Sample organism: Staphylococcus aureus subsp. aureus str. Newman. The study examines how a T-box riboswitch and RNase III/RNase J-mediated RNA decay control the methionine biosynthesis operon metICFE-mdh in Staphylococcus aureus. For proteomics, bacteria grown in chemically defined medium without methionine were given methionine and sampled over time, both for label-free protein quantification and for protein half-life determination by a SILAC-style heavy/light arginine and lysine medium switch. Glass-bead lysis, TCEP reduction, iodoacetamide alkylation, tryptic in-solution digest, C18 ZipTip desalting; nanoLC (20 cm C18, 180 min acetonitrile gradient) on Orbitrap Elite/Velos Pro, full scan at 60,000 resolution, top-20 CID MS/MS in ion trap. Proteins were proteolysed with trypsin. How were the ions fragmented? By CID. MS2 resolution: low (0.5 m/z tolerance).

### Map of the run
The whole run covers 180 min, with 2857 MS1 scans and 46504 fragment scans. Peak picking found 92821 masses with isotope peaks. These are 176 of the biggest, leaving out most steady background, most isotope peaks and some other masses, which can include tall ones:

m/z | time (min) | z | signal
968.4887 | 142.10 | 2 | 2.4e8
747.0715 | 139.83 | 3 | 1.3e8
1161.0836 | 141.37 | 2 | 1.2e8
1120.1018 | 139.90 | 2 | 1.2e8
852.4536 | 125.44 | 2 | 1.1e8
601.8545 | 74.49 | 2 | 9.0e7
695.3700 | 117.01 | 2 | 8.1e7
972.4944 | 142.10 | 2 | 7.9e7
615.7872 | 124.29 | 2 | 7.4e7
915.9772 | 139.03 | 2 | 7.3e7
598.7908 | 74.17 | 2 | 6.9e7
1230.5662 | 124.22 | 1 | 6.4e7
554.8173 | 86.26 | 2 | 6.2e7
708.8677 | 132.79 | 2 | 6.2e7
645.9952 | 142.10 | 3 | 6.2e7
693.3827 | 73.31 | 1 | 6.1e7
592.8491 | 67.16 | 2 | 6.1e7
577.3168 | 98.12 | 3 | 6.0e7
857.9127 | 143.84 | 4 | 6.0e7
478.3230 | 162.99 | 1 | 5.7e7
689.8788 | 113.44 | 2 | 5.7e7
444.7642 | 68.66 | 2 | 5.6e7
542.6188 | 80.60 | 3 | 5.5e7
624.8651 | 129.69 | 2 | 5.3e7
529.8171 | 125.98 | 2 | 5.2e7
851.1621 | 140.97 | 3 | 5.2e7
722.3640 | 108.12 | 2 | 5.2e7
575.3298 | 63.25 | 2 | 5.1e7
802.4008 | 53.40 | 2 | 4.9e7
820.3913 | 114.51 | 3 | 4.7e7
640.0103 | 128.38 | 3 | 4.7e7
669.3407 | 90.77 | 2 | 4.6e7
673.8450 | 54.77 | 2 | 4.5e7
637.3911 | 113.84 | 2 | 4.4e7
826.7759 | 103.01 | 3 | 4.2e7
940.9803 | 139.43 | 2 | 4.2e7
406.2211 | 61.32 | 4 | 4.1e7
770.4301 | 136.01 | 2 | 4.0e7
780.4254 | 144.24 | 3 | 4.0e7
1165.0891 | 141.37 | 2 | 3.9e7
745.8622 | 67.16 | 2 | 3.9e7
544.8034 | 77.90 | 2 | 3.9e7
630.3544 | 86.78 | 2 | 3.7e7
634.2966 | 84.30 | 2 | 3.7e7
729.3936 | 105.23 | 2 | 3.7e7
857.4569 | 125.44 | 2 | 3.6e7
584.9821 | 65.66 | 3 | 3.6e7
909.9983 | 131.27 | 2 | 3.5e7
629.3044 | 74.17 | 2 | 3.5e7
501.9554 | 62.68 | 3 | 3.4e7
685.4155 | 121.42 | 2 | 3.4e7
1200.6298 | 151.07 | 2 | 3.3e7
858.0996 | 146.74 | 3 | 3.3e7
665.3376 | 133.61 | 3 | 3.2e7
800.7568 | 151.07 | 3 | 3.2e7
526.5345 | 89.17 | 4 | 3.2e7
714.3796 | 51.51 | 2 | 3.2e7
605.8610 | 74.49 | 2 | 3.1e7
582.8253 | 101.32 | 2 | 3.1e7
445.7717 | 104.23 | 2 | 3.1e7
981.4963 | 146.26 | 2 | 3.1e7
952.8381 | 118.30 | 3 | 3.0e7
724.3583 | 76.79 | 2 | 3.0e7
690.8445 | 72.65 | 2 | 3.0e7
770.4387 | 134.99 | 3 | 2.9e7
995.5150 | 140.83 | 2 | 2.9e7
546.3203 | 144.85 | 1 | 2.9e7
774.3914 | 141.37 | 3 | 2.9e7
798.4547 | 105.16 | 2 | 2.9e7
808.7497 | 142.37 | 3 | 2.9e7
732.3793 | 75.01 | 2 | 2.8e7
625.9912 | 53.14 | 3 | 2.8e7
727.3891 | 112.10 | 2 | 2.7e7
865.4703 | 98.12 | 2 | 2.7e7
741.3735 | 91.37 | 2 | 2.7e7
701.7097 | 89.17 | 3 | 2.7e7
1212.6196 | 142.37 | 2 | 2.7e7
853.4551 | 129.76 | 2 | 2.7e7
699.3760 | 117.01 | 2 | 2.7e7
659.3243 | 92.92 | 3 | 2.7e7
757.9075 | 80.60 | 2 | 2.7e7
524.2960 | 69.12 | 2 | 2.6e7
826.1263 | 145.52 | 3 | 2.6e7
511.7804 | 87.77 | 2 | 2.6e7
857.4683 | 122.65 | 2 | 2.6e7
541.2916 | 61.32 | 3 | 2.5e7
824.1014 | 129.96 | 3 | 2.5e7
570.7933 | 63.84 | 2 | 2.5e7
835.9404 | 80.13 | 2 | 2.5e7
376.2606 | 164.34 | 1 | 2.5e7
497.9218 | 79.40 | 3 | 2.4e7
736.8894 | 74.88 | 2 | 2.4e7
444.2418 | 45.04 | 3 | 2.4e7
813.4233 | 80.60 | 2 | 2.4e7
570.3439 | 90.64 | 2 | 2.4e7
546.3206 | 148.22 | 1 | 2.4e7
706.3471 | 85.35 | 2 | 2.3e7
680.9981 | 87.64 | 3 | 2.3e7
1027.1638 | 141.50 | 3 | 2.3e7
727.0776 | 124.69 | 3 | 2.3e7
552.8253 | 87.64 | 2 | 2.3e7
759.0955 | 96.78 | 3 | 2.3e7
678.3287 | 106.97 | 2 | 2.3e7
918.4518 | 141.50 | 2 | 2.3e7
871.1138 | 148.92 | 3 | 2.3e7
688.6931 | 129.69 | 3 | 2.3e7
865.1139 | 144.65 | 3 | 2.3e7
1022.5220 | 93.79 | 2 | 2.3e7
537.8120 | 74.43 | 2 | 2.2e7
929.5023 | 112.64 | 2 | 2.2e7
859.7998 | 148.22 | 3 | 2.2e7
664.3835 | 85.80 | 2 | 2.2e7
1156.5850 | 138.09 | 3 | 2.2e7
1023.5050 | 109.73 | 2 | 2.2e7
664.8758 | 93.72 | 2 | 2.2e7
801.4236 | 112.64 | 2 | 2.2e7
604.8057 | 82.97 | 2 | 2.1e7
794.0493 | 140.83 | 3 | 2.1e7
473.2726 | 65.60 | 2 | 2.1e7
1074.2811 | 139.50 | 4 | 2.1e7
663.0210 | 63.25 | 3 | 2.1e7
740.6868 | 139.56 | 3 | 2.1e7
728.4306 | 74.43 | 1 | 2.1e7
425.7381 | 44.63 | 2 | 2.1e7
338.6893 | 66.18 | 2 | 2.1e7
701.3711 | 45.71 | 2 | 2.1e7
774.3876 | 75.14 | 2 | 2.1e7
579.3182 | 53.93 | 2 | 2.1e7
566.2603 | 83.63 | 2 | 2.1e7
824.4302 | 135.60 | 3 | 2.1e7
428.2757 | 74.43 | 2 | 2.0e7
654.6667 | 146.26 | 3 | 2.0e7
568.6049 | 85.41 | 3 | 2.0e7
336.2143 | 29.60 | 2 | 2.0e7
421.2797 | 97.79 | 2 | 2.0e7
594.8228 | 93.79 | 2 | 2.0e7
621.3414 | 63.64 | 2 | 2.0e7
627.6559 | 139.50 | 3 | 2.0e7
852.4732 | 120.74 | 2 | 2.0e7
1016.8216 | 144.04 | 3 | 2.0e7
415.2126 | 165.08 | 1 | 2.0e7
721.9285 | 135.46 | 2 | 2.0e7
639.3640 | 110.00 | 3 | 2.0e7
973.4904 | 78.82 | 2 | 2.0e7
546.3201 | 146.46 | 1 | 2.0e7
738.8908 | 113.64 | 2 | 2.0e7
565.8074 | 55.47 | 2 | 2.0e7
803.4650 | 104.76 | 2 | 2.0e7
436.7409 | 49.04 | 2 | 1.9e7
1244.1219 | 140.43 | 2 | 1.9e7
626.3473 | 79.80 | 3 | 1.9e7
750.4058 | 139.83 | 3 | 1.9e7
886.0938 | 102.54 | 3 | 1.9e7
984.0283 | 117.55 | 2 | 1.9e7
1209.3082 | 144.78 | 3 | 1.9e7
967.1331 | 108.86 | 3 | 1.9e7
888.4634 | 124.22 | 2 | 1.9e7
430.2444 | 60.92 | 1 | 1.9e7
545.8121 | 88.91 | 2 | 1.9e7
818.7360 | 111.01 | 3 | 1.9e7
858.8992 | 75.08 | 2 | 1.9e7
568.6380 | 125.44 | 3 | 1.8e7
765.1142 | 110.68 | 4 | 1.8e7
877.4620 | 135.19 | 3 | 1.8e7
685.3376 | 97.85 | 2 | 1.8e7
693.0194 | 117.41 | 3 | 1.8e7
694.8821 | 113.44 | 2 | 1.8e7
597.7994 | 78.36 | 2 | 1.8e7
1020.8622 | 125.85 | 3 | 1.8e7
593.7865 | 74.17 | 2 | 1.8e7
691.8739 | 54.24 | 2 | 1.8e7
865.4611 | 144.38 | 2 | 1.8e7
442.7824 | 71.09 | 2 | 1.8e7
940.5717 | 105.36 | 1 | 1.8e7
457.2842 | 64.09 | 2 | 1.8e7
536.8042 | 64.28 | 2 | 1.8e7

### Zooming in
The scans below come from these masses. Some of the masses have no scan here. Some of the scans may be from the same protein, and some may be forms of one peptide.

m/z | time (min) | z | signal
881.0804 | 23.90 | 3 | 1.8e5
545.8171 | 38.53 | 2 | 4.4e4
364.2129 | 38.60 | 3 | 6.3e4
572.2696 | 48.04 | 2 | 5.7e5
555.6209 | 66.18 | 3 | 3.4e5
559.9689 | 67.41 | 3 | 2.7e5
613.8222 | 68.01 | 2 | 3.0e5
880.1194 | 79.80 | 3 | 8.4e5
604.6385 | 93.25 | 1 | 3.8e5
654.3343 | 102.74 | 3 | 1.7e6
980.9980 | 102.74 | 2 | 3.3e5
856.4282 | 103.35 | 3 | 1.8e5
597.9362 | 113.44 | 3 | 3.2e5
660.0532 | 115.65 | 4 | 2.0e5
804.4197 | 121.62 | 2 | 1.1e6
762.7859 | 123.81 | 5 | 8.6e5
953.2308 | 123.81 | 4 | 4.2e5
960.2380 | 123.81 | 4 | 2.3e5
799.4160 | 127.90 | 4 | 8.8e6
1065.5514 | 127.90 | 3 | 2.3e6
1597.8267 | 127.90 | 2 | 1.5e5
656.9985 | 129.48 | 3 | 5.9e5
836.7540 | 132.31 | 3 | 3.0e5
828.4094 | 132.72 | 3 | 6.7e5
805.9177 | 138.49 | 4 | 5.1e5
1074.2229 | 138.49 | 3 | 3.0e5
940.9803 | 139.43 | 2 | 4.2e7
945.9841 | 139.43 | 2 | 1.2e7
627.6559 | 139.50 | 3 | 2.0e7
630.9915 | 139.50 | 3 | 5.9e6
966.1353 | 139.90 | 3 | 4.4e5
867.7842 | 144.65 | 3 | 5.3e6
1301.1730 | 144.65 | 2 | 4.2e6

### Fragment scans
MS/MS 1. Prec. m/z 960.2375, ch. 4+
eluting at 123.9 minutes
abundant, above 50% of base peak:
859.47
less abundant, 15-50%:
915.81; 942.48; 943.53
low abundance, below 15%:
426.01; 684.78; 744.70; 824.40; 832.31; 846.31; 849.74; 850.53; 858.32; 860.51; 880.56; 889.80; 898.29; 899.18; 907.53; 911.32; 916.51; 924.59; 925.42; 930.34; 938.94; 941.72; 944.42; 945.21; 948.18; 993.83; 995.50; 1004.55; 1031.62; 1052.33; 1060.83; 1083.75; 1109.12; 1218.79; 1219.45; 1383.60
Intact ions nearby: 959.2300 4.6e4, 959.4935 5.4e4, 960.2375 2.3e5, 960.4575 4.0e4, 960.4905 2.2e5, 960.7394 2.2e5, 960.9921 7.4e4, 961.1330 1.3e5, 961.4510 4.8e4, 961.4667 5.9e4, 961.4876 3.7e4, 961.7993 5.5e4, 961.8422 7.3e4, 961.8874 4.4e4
Identified fragments:
859.47 → y_16 2+
915.81 → y_17 2+
938.94 → b_18-H2O 2+
948.18 → b_18 2+
1004.55 → b_19 2+
Candidate: VTVDVGIAEAK(+8)PEDYDALLIPGGFSPDHLR(+10)GDTEGR(+10) - 60%
Source protein: Uncharacterized protein SAV1875 (SAV1875, P0A0K0), if the peptide is right

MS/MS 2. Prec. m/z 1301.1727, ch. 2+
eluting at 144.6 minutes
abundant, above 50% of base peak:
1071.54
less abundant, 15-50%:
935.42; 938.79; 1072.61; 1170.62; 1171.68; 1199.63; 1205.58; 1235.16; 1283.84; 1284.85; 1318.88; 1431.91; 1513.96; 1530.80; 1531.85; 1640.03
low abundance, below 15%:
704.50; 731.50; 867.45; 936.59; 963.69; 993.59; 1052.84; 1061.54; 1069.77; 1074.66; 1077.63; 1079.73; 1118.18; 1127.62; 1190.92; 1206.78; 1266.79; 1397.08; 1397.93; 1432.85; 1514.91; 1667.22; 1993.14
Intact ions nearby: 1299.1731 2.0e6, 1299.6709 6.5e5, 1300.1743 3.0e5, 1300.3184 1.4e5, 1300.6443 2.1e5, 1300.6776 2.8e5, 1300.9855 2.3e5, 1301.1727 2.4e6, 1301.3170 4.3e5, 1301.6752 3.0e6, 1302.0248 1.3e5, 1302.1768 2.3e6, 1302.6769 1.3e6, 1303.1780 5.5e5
Identified fragments:
867.45 → y_15-H2O 2+
935.42 → y_8
936.59 → y_8 M+1
963.69 → b_8
1069.77 → y_18-H2O 2+
1071.54 → y_9
1072.61 → y_9 M+1
1077.63 → b_9
1170.62 → y_10
1171.68 → y_10 M+1
1205.58 → b_10
1283.84 → y_11
1284.85 → y_11 M+1
1530.80 → b_13
Candidate: MSQVFQEINQIIVK(+8)PLDEIYAD - 99%
Source protein: UPF0342 protein NWMN_1737 (NWMN_1737, A6QI27)

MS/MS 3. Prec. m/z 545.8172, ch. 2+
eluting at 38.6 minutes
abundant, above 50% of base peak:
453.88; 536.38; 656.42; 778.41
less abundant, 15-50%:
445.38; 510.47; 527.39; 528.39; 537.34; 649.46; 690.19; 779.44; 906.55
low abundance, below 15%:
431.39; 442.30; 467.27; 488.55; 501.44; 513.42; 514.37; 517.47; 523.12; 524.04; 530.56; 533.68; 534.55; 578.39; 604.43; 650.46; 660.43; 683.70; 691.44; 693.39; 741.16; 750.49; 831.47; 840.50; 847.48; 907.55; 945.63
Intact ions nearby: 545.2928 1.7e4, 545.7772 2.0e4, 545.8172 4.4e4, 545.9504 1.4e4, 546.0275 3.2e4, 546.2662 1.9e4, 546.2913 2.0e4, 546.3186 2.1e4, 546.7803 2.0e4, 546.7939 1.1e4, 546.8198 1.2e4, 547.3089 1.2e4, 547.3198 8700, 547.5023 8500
Identified fragments:
431.39 → y_4
442.30 → b_4
453.88 → y_8 2+
510.47 → y_9 2+
513.42 → b_5
536.38 → p-H2O 2+
578.39 → y_5
649.46 → y_6
650.46 → y_6 M+1
660.43 → b_6
778.41 → y_7
779.44 → y_7 M+1
906.55 → y_8
907.55 → y_8 M+1
Candidate: AIKEAFANVK - 99%
Source protein: UPF0342 protein NWMN_1737 (NWMN_1737, A6QI27)

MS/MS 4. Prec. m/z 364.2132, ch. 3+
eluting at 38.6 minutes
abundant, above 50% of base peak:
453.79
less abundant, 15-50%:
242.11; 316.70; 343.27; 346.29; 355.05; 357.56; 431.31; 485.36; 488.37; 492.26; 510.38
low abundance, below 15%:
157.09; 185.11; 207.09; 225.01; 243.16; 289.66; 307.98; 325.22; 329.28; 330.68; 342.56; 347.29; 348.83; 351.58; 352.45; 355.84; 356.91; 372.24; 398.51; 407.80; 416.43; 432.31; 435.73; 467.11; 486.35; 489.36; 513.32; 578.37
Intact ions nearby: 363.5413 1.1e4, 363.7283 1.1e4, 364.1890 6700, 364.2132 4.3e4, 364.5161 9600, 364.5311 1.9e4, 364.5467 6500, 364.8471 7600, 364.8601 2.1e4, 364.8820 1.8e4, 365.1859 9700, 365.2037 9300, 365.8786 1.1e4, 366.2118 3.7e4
Same neutral mass as scan 3, at another charge and at about the same time. The peaks in common include scan 3's b_5, y_4, y_5, y_8 2+ and y_9 2+.
Identified fragments:
157.09 → a_2 or b_3 2+
185.11 → b_2
289.66 → y_5 2+
325.22 → y_6 2+
330.68 → b_6 2+
343.27 → y_3-NH3
431.31 → y_4
432.31 → y_4 M+1
453.79 → y_8 2+
510.38 → y_9 2+
513.32 → b_5
578.37 → y_5
Candidate: AIKEAFANVK - 99%
Source protein: UPF0342 protein NWMN_1737 (NWMN_1737, A6QI27)

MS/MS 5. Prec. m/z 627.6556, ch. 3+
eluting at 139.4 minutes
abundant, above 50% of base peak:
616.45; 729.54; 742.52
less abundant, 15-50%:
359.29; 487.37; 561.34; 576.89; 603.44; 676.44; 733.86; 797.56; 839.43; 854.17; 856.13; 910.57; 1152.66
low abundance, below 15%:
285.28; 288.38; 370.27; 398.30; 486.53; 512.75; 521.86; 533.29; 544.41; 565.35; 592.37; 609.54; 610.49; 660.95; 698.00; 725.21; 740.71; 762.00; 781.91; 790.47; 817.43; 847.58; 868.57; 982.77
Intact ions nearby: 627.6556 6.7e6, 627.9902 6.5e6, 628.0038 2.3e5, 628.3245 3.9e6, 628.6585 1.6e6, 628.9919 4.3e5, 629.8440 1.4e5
Identified fragments:
285.28 → b_3
288.38 → y_2
359.29 → y_3
370.27 → a_4
398.30 → b_4
486.53 → y_8 2+
487.37 → y_4
521.86 → y_9 2+
533.29 → a_5
544.41 → b_5-NH3
561.34 → b_5
576.89 → b_10 2+
603.44 → y_10 2+
616.45 → y_5
660.95 → y_11 2+
676.44 → b_6
698.00 → b_12 2+
729.54 → y_6
742.52 → y_12 2+
762.00 → b_13 2+
797.56 → b_14 2+
839.43 → b_7
854.17 → b_15 2+
856.13 → y_14 2+
910.57 → b_8
1152.66 → b_10
Candidate: AVNLYDYANQLEQALR - 99%
Source protein: UPF0342 protein NWMN_1737 (NWMN_1737, A6QI27)

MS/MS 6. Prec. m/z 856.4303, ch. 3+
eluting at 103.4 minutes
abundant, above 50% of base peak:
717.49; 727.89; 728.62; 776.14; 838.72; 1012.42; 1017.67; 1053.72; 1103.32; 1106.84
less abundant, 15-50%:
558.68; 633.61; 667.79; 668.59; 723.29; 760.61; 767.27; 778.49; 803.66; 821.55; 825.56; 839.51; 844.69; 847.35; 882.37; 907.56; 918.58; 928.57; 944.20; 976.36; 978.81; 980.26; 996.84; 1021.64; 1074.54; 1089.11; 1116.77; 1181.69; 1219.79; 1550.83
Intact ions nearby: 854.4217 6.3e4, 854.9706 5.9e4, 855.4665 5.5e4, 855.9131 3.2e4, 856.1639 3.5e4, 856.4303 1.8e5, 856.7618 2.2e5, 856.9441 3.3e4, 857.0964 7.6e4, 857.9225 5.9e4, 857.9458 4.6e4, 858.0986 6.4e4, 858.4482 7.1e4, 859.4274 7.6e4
Identified fragments:
633.61 → b_12 2+
767.27 → b_15-H2O 2+
776.14 → b_15 2+
803.66 → y_7
825.56 → b_16 2+
918.58 → y_8
996.84 → b_19 2+ or y_19-H2O 2+
1017.67 → y_9
1021.64 → b_10
1053.72 → b_20 2+
1089.11 → y_21-H2O 2+
1103.32 → b_21 2+
1116.77 → y_10
1550.83 → b_15
Candidate: (cam)-DLSNAGAHVVDESVVVDNNIVTSR - 20% / DLSNAGAH(cam)VVDESVVVDNNIVTSR - 5%
These differ only in where the modification sits.
Source protein: Uncharacterized protein SAV1875 (SAV1875, P0A0K0), if the peptide is right

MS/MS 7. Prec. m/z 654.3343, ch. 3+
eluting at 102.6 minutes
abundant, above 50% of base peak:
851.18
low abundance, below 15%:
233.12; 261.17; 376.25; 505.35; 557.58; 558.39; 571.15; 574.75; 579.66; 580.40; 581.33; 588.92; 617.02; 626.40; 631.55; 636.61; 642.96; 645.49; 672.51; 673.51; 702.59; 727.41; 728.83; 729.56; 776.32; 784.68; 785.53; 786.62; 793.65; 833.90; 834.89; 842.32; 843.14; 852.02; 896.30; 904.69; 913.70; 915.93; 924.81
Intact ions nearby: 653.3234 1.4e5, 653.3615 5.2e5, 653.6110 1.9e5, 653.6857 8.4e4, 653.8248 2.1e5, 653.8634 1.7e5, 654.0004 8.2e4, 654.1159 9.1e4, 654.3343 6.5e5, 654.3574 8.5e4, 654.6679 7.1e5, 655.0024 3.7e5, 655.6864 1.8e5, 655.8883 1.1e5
Identified fragments:
233.12 → a_2
261.17 → b_2
558.39 → y_4
588.92 → b_9 2+
636.61 → b_10-H2O 2+
645.49 → b_10 2+
672.51 → y_5
673.51 → y_5 M+1
702.59 → b_11 2+
728.83 → y_11 2+
785.53 → y_6
786.62 → y_6 M+1
793.65 → y_12 2+
842.32 → y_13-H2O 2+ or y_13-NH3 2+
851.18 → y_13 2+
924.81 → y_14 2+
Candidate: LFDEFR(+10)ETQINFQQK(+8) - 99%
Source protein: UPF0342 protein NWMN_1737 (NWMN_1737, A6QI27)

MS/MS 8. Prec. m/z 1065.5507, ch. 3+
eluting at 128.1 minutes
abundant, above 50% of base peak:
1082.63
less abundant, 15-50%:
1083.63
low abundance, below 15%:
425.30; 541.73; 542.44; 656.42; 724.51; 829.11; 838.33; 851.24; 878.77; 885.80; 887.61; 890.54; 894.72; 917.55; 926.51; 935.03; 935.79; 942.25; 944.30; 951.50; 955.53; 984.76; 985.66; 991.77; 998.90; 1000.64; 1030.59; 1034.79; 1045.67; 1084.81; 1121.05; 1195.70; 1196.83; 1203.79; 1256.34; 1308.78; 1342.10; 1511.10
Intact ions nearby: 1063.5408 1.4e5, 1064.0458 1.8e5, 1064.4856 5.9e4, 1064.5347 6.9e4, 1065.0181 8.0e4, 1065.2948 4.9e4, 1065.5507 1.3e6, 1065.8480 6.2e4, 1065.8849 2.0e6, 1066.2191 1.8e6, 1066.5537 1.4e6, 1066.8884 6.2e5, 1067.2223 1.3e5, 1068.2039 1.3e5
Identified fragments:
425.30 → y_3
541.73 → y_10 2+
656.42 → a_7
724.51 → y_6
885.80 → y_16 2+
887.61 → b_17 2+
894.72 → y_25 3+
944.30 → b_18 2+
955.53 → b_10
991.77 → b_19-H2O 2+
1000.64 → b_19 2+
1082.63 → y_10
1195.70 → y_11
1196.83 → y_11 M+1
1256.34 → y_23 2+
1308.78 → y_12
1511.10 → b_29 2+
Candidate: VTVDVGIAEAKPEDYDALLIPGGFSPDHLR - 90%
Source protein: Uncharacterized protein SAV1875 (SAV1875, P0A0K0)

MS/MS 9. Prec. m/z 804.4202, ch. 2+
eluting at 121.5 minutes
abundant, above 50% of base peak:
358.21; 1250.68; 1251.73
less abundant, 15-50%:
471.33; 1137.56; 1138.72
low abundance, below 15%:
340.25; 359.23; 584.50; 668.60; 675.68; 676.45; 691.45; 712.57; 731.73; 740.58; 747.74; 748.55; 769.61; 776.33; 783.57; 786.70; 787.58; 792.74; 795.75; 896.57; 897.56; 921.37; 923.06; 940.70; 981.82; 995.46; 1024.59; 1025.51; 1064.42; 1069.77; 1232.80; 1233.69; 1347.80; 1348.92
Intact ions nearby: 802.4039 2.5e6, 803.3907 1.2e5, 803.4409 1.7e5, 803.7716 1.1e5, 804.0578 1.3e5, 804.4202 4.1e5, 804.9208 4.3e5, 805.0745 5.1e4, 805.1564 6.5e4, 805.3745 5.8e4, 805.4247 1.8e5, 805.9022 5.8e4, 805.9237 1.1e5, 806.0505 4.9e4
Identified fragments:
340.25 → y_3-H2O
358.21 → y_3 or b_3-H2O
471.33 → y_4
584.50 → y_5
668.60 → b_5
712.57 → y_6
783.57 → b_6
795.75 → p-H2O 2+
896.57 → b_7
940.70 → y_8
1024.59 → b_8
1025.51 → b_8 M+1
1069.77 → y_9
1137.56 → b_9
1138.72 → b_9 M+1
1232.80 → y_10
1250.68 → b_10
1251.73 → b_10 M+1
1347.80 → y_11 or b_11
Candidate: IFDYEDIQLIPNK - 99%
Source protein: GMP reductase (guaC, A6QGN9)

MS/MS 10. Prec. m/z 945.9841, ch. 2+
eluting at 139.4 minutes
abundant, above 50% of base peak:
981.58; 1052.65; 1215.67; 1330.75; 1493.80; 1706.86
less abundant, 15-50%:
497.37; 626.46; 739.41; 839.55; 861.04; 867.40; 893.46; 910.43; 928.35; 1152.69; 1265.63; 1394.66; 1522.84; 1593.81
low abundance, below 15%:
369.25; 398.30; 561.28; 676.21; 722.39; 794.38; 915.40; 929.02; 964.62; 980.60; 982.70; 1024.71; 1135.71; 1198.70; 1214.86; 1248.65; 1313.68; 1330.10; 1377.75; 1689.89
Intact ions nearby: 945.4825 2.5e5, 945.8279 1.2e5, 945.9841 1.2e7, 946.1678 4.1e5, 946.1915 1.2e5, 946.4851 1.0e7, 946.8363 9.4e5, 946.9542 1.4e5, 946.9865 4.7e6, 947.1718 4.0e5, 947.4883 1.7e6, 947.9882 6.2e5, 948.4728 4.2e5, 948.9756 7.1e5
Against scan 5, the neutral mass is about 10.01 Da heavier. The peaks in common include scan 5's b_4, b_5, b_6, b_7, b_8 and b_10. Moved by the same mass, divided by the ion's charge: that scan's y_3 to 369.25, y_4 to 497.37, y_5 to 626.46, y_6 to 739.41, y_14 2+ to 861.04.
Identified fragments:
369.25 → y_3
398.30 → b_4
497.37 → y_4
561.28 → b_5
626.46 → y_5
676.21 → b_6
722.39 → y_6-NH3
739.41 → y_6
839.55 → b_7
861.04 → y_14 2+
867.40 → y_7
893.46 → b_8-NH3
910.43 → b_8
964.62 → y_8-NH3
981.58 → y_8
982.70 → y_8 M+1
1052.65 → y_9
1152.69 → b_10
1198.70 → y_10-NH3
1215.67 → y_10
1248.65 → b_11-NH3
1265.63 → b_11
1313.68 → y_11-NH3
1330.75 → y_11
1377.75 → b_12-NH3
1394.66 → b_12
1493.80 → y_12
1522.84 → b_13
1593.81 → b_14
1689.89 → b_15-NH3
1706.86 → b_15
Candidate: AVNLYDYANQLEQALR(+10) - 99%
Source protein: UPF0342 protein NWMN_1737 (NWMN_1737, A6QI27)

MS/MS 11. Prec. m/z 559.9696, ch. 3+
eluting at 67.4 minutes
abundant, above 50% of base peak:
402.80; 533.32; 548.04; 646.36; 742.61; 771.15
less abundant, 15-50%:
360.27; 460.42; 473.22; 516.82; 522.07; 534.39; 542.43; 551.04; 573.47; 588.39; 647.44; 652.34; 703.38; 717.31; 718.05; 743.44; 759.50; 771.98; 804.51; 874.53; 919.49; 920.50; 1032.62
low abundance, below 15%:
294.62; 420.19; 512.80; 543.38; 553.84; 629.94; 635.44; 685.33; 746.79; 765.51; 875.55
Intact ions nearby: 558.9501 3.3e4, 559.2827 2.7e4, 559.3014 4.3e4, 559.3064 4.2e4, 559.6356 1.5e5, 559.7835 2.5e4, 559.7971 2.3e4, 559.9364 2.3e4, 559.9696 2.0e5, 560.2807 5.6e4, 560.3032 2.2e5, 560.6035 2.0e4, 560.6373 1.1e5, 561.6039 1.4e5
Identified fragments:
360.27 → y_3
402.80 → y_7 2+
420.19 → b_4
460.42 → y_8 2+
473.22 → y_4
516.82 → y_9 2+
533.32 → b_5
534.39 → b_5 M+1
573.47 → y_10 2+
588.39 → y_5
629.94 → y_11 2+
646.36 → b_6
647.44 → b_6 M+1
703.38 → y_6
742.61 → y_13 2+
759.50 → b_7
771.15 → y_14 2+
804.51 → y_7
874.53 → b_8
875.55 → b_8 M+1
919.49 → y_8
920.50 → y_8 M+1
1032.62 → y_9
Candidate: HGPQILIDTDDLKGR - 99%
Source protein: Uncharacterized protein SAV1875 (SAV1875, P0A0K0)

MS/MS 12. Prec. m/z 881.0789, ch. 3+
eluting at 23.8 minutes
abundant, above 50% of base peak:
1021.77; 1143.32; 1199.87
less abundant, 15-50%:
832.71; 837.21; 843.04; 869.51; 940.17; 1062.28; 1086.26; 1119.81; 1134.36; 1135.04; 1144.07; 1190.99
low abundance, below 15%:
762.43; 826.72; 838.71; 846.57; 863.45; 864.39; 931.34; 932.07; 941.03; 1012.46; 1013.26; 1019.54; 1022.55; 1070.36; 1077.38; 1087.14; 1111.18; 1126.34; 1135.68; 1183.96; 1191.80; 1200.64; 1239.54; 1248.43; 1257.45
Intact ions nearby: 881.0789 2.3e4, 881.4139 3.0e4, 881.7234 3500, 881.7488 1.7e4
Identified fragments:
832.71 → b_20 3+
843.04 → y_20 3+
869.51 → b_7
1012.46 → y_16-H2O 2+
1021.77 → y_16 2+ or b_16 2+
1135.04 → y_18 2+
1248.43 → b_20 2+
Candidate: DEQNIIRYDMSEYQKEHEVSK - 60%
Source protein: ClpB protein (A0A6C0NCJ3), if the peptide is right

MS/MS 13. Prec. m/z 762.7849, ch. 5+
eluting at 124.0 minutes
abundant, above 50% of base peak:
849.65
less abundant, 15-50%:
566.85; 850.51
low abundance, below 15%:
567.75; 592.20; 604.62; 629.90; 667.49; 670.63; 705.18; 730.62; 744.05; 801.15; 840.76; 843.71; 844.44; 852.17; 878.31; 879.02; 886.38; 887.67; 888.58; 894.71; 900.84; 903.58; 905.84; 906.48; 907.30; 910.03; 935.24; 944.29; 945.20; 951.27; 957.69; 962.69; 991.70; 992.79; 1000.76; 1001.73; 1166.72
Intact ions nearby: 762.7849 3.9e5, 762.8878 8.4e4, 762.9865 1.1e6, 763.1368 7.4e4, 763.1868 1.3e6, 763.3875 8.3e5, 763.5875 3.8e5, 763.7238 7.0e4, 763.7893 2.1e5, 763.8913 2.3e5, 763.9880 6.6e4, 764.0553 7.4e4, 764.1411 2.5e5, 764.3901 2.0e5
Against scan 8, this peptide measures about 615.26 Da heavier. Recurring here: scan 8's b_17 2+, b_18 2+ and b_19 2+. Shifted by that mass, divided by the ion's charge: that scan's y_10 2+ to 849.65 (y_16 2+ here).
Identified fragments:
744.05 → y_13 2+
849.65 → y_16 2+
852.17 → b_16 2+
887.67 → b_17 2+
903.58 → y_8
944.29 → b_18 2+
991.70 → b_19-H2O 2+
1000.76 → b_19 2+
Candidate: VTVDVGIAEAKPEDYDALLIPGGFSPDHLRGDTEGR - 90%
Source protein: Uncharacterized protein SAV1875 (SAV1875, P0A0K0)

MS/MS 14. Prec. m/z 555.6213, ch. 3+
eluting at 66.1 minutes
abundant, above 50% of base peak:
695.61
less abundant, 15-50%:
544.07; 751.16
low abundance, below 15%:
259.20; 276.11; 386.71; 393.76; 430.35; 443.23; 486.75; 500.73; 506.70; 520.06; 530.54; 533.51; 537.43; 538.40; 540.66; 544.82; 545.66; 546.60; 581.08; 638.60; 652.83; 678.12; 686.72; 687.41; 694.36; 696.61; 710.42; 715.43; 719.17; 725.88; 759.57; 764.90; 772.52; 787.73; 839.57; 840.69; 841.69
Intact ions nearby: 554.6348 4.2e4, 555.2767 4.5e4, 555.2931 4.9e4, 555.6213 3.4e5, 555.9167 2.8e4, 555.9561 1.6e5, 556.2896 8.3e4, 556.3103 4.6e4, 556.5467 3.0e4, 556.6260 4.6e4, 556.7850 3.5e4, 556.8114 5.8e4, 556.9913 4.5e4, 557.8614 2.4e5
Identified fragments:
276.11 → b_2
393.76 → y_7 2+
430.35 → y_4
486.75 → y_9 2+
530.54 → y_10 2+
581.08 → y_11 2+
638.60 → y_12 2+
695.61 → y_13 2+
751.16 → b_14-H2O 2+ or y_14-NH3 2+
759.57 → y_14 2+
Candidate: FQNDTSGELKDAVLK - 99%
Source protein: Probable CtpA-like serine protease (SAV1420, Q99U67)

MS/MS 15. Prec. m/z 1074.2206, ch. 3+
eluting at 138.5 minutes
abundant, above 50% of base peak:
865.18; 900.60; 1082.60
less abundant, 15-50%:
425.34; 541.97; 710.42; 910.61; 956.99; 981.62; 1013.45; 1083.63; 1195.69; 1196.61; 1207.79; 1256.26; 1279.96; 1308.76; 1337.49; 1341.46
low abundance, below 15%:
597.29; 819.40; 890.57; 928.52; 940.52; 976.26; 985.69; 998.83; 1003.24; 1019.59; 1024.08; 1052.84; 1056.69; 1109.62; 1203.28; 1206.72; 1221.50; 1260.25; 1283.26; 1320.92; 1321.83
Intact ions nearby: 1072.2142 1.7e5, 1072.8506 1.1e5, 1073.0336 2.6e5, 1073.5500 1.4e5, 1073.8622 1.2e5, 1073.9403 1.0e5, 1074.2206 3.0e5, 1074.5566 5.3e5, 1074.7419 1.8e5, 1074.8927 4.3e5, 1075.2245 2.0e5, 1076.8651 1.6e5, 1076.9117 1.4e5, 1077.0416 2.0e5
Relative to scan 8, the neutral mass is about 26.01 Da heavier. Recurring here: that scan's y_3, y_10, y_10 2+, y_11, y_12 and y_23 2+. Moved by the same mass, divided by the ion's charge: that scan's b_10 to 981.62, b_17 2+ to 900.60, b_18 2+ to 956.99, b_19 2+ to 1013.45.
Identified fragments:
425.34 → y_3
541.97 → y_10 2+
597.29 → b_6
710.42 → b_7
865.18 → b_16 2+
900.60 → b_17 2+
910.61 → b_9
928.52 → y_8
956.99 → b_18 2+
981.62 → b_10
985.69 → y_9
1013.45 → b_19 2+
1056.69 → y_19 2+
1082.60 → y_10
1083.63 → y_10 M+1
1109.62 → b_11 or b_21-H2O 2+
1195.69 → y_11
1196.61 → y_11 M+1
1206.72 → b_12
1256.26 → y_23 2+
1308.76 → y_12
1341.46 → y_25 2+ or b_26 2+
Candidate: (+26)-VTVDVGIAEAKPEDYDALLIPGGFSPDHLR - 85%
Source protein: Uncharacterized protein SAV1875 (SAV1875, P0A0K0)

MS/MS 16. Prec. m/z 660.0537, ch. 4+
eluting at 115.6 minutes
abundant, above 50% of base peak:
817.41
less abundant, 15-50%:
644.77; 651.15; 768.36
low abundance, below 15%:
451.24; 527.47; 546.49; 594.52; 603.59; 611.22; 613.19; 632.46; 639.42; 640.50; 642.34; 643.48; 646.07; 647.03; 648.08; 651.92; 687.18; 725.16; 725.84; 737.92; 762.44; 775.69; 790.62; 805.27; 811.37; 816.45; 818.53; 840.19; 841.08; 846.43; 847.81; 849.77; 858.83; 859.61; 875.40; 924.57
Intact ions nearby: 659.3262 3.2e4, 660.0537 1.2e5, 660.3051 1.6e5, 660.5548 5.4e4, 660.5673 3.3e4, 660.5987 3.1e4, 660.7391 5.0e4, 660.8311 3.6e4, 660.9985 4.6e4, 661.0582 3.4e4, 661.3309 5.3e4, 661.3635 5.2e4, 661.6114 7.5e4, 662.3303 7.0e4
Identified fragments:
451.24 → y_3
725.16 → y_17 3+
768.36 → y_18 3+
816.45 → y_6
817.41 → y_19 3+
846.43 → y_20 3+
Candidate: TSFENVEHNPYLDKFYSDFER - 99%
Source protein: Uncharacterized protein (NWMN_0518, A0A0H3K765)

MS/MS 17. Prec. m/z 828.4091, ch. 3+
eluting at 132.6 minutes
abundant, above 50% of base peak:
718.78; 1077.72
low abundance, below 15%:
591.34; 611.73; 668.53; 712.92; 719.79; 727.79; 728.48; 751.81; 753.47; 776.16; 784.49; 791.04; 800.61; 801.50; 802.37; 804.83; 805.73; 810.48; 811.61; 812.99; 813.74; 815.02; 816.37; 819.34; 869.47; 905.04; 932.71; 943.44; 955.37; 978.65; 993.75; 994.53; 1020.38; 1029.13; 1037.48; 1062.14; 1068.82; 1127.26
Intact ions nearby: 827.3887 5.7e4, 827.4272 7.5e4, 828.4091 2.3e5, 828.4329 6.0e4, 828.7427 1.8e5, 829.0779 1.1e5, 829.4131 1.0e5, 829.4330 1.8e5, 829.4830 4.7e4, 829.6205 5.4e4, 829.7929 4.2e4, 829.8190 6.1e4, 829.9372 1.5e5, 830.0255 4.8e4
Identified fragments:
591.34 → y_5
718.78 → y_19 3+
751.81 → y_20 3+
812.99 → y_14 2+
819.34 → y_7
869.47 → y_15 2+
905.04 → y_16 2+
978.65 → y_17 2+
1029.13 → y_18 2+
1077.72 → y_19 2+
1127.26 → y_20 2+
Candidate: N(deam)DVPTFAIC(cam)HGPQILIDTDDLK - 95%
Source protein: Uncharacterized protein SAV1875 (SAV1875, P0A0K0)

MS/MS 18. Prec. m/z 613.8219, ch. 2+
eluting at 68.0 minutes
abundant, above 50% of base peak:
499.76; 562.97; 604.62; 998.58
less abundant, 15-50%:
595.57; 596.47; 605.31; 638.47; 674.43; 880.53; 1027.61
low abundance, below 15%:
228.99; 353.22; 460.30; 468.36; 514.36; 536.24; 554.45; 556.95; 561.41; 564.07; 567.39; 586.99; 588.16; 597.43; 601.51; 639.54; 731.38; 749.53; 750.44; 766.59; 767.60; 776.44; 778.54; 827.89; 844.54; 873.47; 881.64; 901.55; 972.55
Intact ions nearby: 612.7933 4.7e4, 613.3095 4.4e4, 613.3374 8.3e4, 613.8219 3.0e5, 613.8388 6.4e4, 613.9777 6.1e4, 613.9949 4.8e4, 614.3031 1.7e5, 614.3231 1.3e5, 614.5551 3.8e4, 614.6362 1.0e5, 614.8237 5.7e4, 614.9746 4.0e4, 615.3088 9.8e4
Identified fragments:
499.76 → y_10 2+
536.24 → b_6-NH3
556.95 → y_11 2+
561.41 → y_5
604.62 → p-H2O 2+
674.43 → y_6
844.54 → y_8
901.55 → y_9
998.58 → y_10
Candidate: NNPGGLLDEAVK - 99%
Source protein: Probable CtpA-like serine protease (SAV1420, Q99U67)

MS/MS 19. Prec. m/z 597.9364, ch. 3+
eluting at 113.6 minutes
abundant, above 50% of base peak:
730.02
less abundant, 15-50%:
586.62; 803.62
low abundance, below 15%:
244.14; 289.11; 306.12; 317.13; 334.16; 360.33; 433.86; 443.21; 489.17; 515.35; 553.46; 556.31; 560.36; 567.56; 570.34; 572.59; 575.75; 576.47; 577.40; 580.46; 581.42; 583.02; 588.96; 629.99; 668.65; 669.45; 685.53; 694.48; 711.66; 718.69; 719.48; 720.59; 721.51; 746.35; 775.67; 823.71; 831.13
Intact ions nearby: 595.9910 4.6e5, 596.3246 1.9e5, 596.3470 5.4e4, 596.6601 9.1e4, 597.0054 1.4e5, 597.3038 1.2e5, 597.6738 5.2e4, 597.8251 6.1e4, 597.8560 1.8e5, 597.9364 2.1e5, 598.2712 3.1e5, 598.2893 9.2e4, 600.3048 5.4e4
Identified fragments:
306.12 → a_2
334.16 → b_2
433.86 → y_6 2+
443.21 → y_3
515.35 → y_7 2+
556.31 → y_4
629.99 → y_9 2+
694.48 → y_10 2+
719.48 → y_5
730.02 → y_11 2+
803.62 → y_12 2+
Candidate: WFAENDYFYIMHR - 99%
Source protein: GMP reductase (guaC, A6QGN9)

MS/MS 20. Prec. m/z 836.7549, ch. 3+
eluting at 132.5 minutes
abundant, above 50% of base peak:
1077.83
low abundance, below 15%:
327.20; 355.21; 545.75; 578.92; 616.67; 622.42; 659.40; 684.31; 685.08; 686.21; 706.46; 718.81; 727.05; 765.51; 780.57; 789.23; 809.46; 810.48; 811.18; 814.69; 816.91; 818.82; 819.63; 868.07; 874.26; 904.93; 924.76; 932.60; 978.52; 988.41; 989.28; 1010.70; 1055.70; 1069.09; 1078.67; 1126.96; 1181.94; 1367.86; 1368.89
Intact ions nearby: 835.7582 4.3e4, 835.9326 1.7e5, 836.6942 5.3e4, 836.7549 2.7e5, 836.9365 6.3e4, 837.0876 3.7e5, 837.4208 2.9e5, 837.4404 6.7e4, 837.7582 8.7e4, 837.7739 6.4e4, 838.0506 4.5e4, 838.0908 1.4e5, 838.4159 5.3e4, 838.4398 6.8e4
Identified fragments:
327.20 → a_3
355.21 → b_3
659.40 → b_12-H2O 2+
706.46 → y_6
718.81 → y_19 3+
819.63 → y_7
904.93 → y_16 2+
978.52 → y_17 2+
1077.83 → y_19 2+
1126.96 → y_20 2+
Candidate: (+26)-NDVPTFAIC(cam)HGPQILIDTDDLK - 35%
Source protein: Uncharacterized protein SAV1875 (SAV1875, P0A0K0), if the peptide is right

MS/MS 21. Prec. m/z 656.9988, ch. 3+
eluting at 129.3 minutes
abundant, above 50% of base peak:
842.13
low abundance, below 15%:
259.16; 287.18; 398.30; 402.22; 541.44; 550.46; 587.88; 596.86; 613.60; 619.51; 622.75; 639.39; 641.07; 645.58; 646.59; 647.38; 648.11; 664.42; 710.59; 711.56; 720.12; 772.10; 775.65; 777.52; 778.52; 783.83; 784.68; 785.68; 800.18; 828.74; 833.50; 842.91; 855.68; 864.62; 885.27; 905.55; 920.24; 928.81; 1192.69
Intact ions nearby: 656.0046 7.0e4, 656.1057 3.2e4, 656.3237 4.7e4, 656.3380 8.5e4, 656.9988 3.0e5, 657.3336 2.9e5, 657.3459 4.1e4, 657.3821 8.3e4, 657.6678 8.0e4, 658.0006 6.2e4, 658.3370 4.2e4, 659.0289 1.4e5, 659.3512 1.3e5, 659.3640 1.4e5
Identified fragments:
259.16 → a_2
287.18 → b_2
402.22 → b_3
550.46 → y_4
587.88 → b_9-H2O 2+
596.86 → b_9 2+
647.38 → y_5-NH3
664.42 → y_5
710.59 → b_11 2+
720.12 → y_11 2+
777.52 → y_6
778.52 → y_6 M+1
784.68 → y_12 2+
842.13 → y_13 2+
905.55 → y_7
1192.69 → b_9
Candidate: (+26)-LFDEFRETQINFQQK - 75%
Source protein: UPF0342 protein NWMN_1737 (NWMN_1737, A6QI27), if the peptide is right

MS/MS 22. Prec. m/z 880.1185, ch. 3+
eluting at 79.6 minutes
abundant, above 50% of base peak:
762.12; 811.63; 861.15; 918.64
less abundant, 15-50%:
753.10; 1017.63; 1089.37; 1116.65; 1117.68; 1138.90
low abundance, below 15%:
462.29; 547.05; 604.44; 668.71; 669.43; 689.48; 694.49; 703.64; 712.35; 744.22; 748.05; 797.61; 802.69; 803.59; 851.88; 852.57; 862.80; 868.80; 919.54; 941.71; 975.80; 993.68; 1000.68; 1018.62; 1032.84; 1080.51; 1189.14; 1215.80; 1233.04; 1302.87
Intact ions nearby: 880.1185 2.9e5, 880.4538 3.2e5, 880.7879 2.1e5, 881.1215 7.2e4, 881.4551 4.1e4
Identified fragments:
462.29 → y_4
547.05 → b_11 2+
604.44 → b_12 2+
689.48 → y_6
694.49 → y_20 3+
703.64 → b_14-H2O 2+
712.35 → b_14 2+
753.10 → b_15-H2O 2+
762.12 → b_15 2+
802.69 → b_16-H2O 2+
811.63 → b_16 2+
861.15 → b_17 2+
918.64 → y_8 or b_18 2+
941.71 → y_17 2+
975.80 → b_19 2+
993.68 → b_10
1000.68 → y_9-NH3
1017.63 → y_9
1018.62 → y_9 M+1
1032.84 → b_20 2+
1080.51 → b_21-H2O 2+ or b_21-NH3 2+
1089.37 → b_21 2+ or y_21-H2O 2+
1116.65 → y_10
1117.68 → y_10 M+1
1138.90 → b_22 2+
1215.80 → y_11
1233.04 → b_24 2+
1302.87 → y_12
Candidate: KDLSNAGAHVVDESVVVDNNIVTSR - 99%
Source protein: Uncharacterized protein SAV1875 (SAV1875, P0A0K0)

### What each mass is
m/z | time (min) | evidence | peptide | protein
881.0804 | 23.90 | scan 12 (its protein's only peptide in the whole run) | DEQNIIRYDMSEYQKEHEVSK (uncertain) | ClpB protein (A0A6C0NCJ3), if the peptide is right (rests on one peptide)
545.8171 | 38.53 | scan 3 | AIKEAFANVK | NWMN_1737
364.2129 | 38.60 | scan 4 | AIKEAFANVK | NWMN_1737
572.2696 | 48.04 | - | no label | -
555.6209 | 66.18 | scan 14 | FQNDTSGELKDAVLK | SAV1420
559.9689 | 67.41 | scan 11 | HGPQILIDTDDLKGR | SAV1875
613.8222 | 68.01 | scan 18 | NNPGGLLDEAVK | SAV1420
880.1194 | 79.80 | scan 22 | KDLSNAGAHVVDESVVVDNNIVTSR | SAV1875
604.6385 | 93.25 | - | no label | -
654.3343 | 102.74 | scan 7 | LFDEFR(+10)ETQINFQQK(+8) | NWMN_1737
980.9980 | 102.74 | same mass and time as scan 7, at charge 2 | LFDEFR(+10)ETQINFQQK(+8) | NWMN_1737
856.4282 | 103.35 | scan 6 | (cam)-DLSNAGAHVVDESVVVDNNIVTSR (only a guess) | SAV1875, if the peptide is right
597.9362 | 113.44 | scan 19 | WFAENDYFYIMHR | guaC
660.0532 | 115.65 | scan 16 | TSFENVEHNPYLDKFYSDFER | Uncharacterized protein (A0A0H3K765)
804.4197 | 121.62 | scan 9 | IFDYEDIQLIPNK | guaC
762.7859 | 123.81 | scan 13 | VTVDVGIAEAKPEDYDALLIPGGFSPDHLRGDTEGR | SAV1875
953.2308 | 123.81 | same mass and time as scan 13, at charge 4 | VTVDVGIAEAKPEDYDALLIPGGFSPDHLRGDTEGR | SAV1875
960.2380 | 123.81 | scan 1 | VTVDVGIAEAK(+8)PEDYDALLIPGGFSPDHLR(+10)GDTEGR(+10) (uncertain) | SAV1875, if the peptide is right
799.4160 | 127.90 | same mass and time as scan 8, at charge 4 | VTVDVGIAEAKPEDYDALLIPGGFSPDHLR | SAV1875
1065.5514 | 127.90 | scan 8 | VTVDVGIAEAKPEDYDALLIPGGFSPDHLR | SAV1875
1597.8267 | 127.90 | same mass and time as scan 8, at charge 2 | VTVDVGIAEAKPEDYDALLIPGGFSPDHLR | SAV1875
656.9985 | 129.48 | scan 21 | (+26)-LFDEFRETQINFQQK (uncertain) | NWMN_1737, if the peptide is right
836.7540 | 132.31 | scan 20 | (+26)-NDVPTFAIC(cam)HGPQILIDTDDLK (only a guess) | SAV1875, if the peptide is right
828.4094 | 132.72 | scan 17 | N(deam)DVPTFAIC(cam)HGPQILIDTDDLK | SAV1875
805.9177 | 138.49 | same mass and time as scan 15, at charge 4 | (+26)-VTVDVGIAEAKPEDYDALLIPGGFSPDHLR | SAV1875
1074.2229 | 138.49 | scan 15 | (+26)-VTVDVGIAEAKPEDYDALLIPGGFSPDHLR | SAV1875
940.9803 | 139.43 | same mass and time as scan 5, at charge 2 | AVNLYDYANQLEQALR | NWMN_1737
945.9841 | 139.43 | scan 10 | AVNLYDYANQLEQALR(+10) | NWMN_1737
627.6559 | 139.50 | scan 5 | AVNLYDYANQLEQALR | NWMN_1737
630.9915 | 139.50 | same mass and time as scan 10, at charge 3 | AVNLYDYANQLEQALR(+10) | NWMN_1737
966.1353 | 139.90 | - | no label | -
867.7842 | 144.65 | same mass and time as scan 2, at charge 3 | MSQVFQEINQIIVK(+8)PLDEIYAD | NWMN_1737
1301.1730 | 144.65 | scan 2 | MSQVFQEINQIIVK(+8)PLDEIYAD | NWMN_1737

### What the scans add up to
- Scans 2, 3, 4, 5, 7 and 10: 4 peptides of UPF0342 protein NWMN_1737 (NWMN_1737, A6QI27). These scans cover residues 2-17, 24-33, 41-55 and 93-114 of its 114 residues. Scan 21 may belong here too.
- Scans 8, 11, 13, 15, 17 and 22: 5 peptides of Uncharacterized protein SAV1875 (SAV1875, P0A0K0). These scans cover residues 51-86, 97-120 and 130-154 of its 171 residues. Scans 1, 6 and 20 may belong here too.
- Scans 9 and 19: 2 peptides of GMP reductase (guaC, A6QGN9). These scans cover residues 3-15 and 55-67 of its 325 residues.
- Scans 14 and 18: 2 peptides of Probable CtpA-like serine protease (SAV1420, Q99U67). These scans cover residues 240-254 and 269-280 of its 496 residues.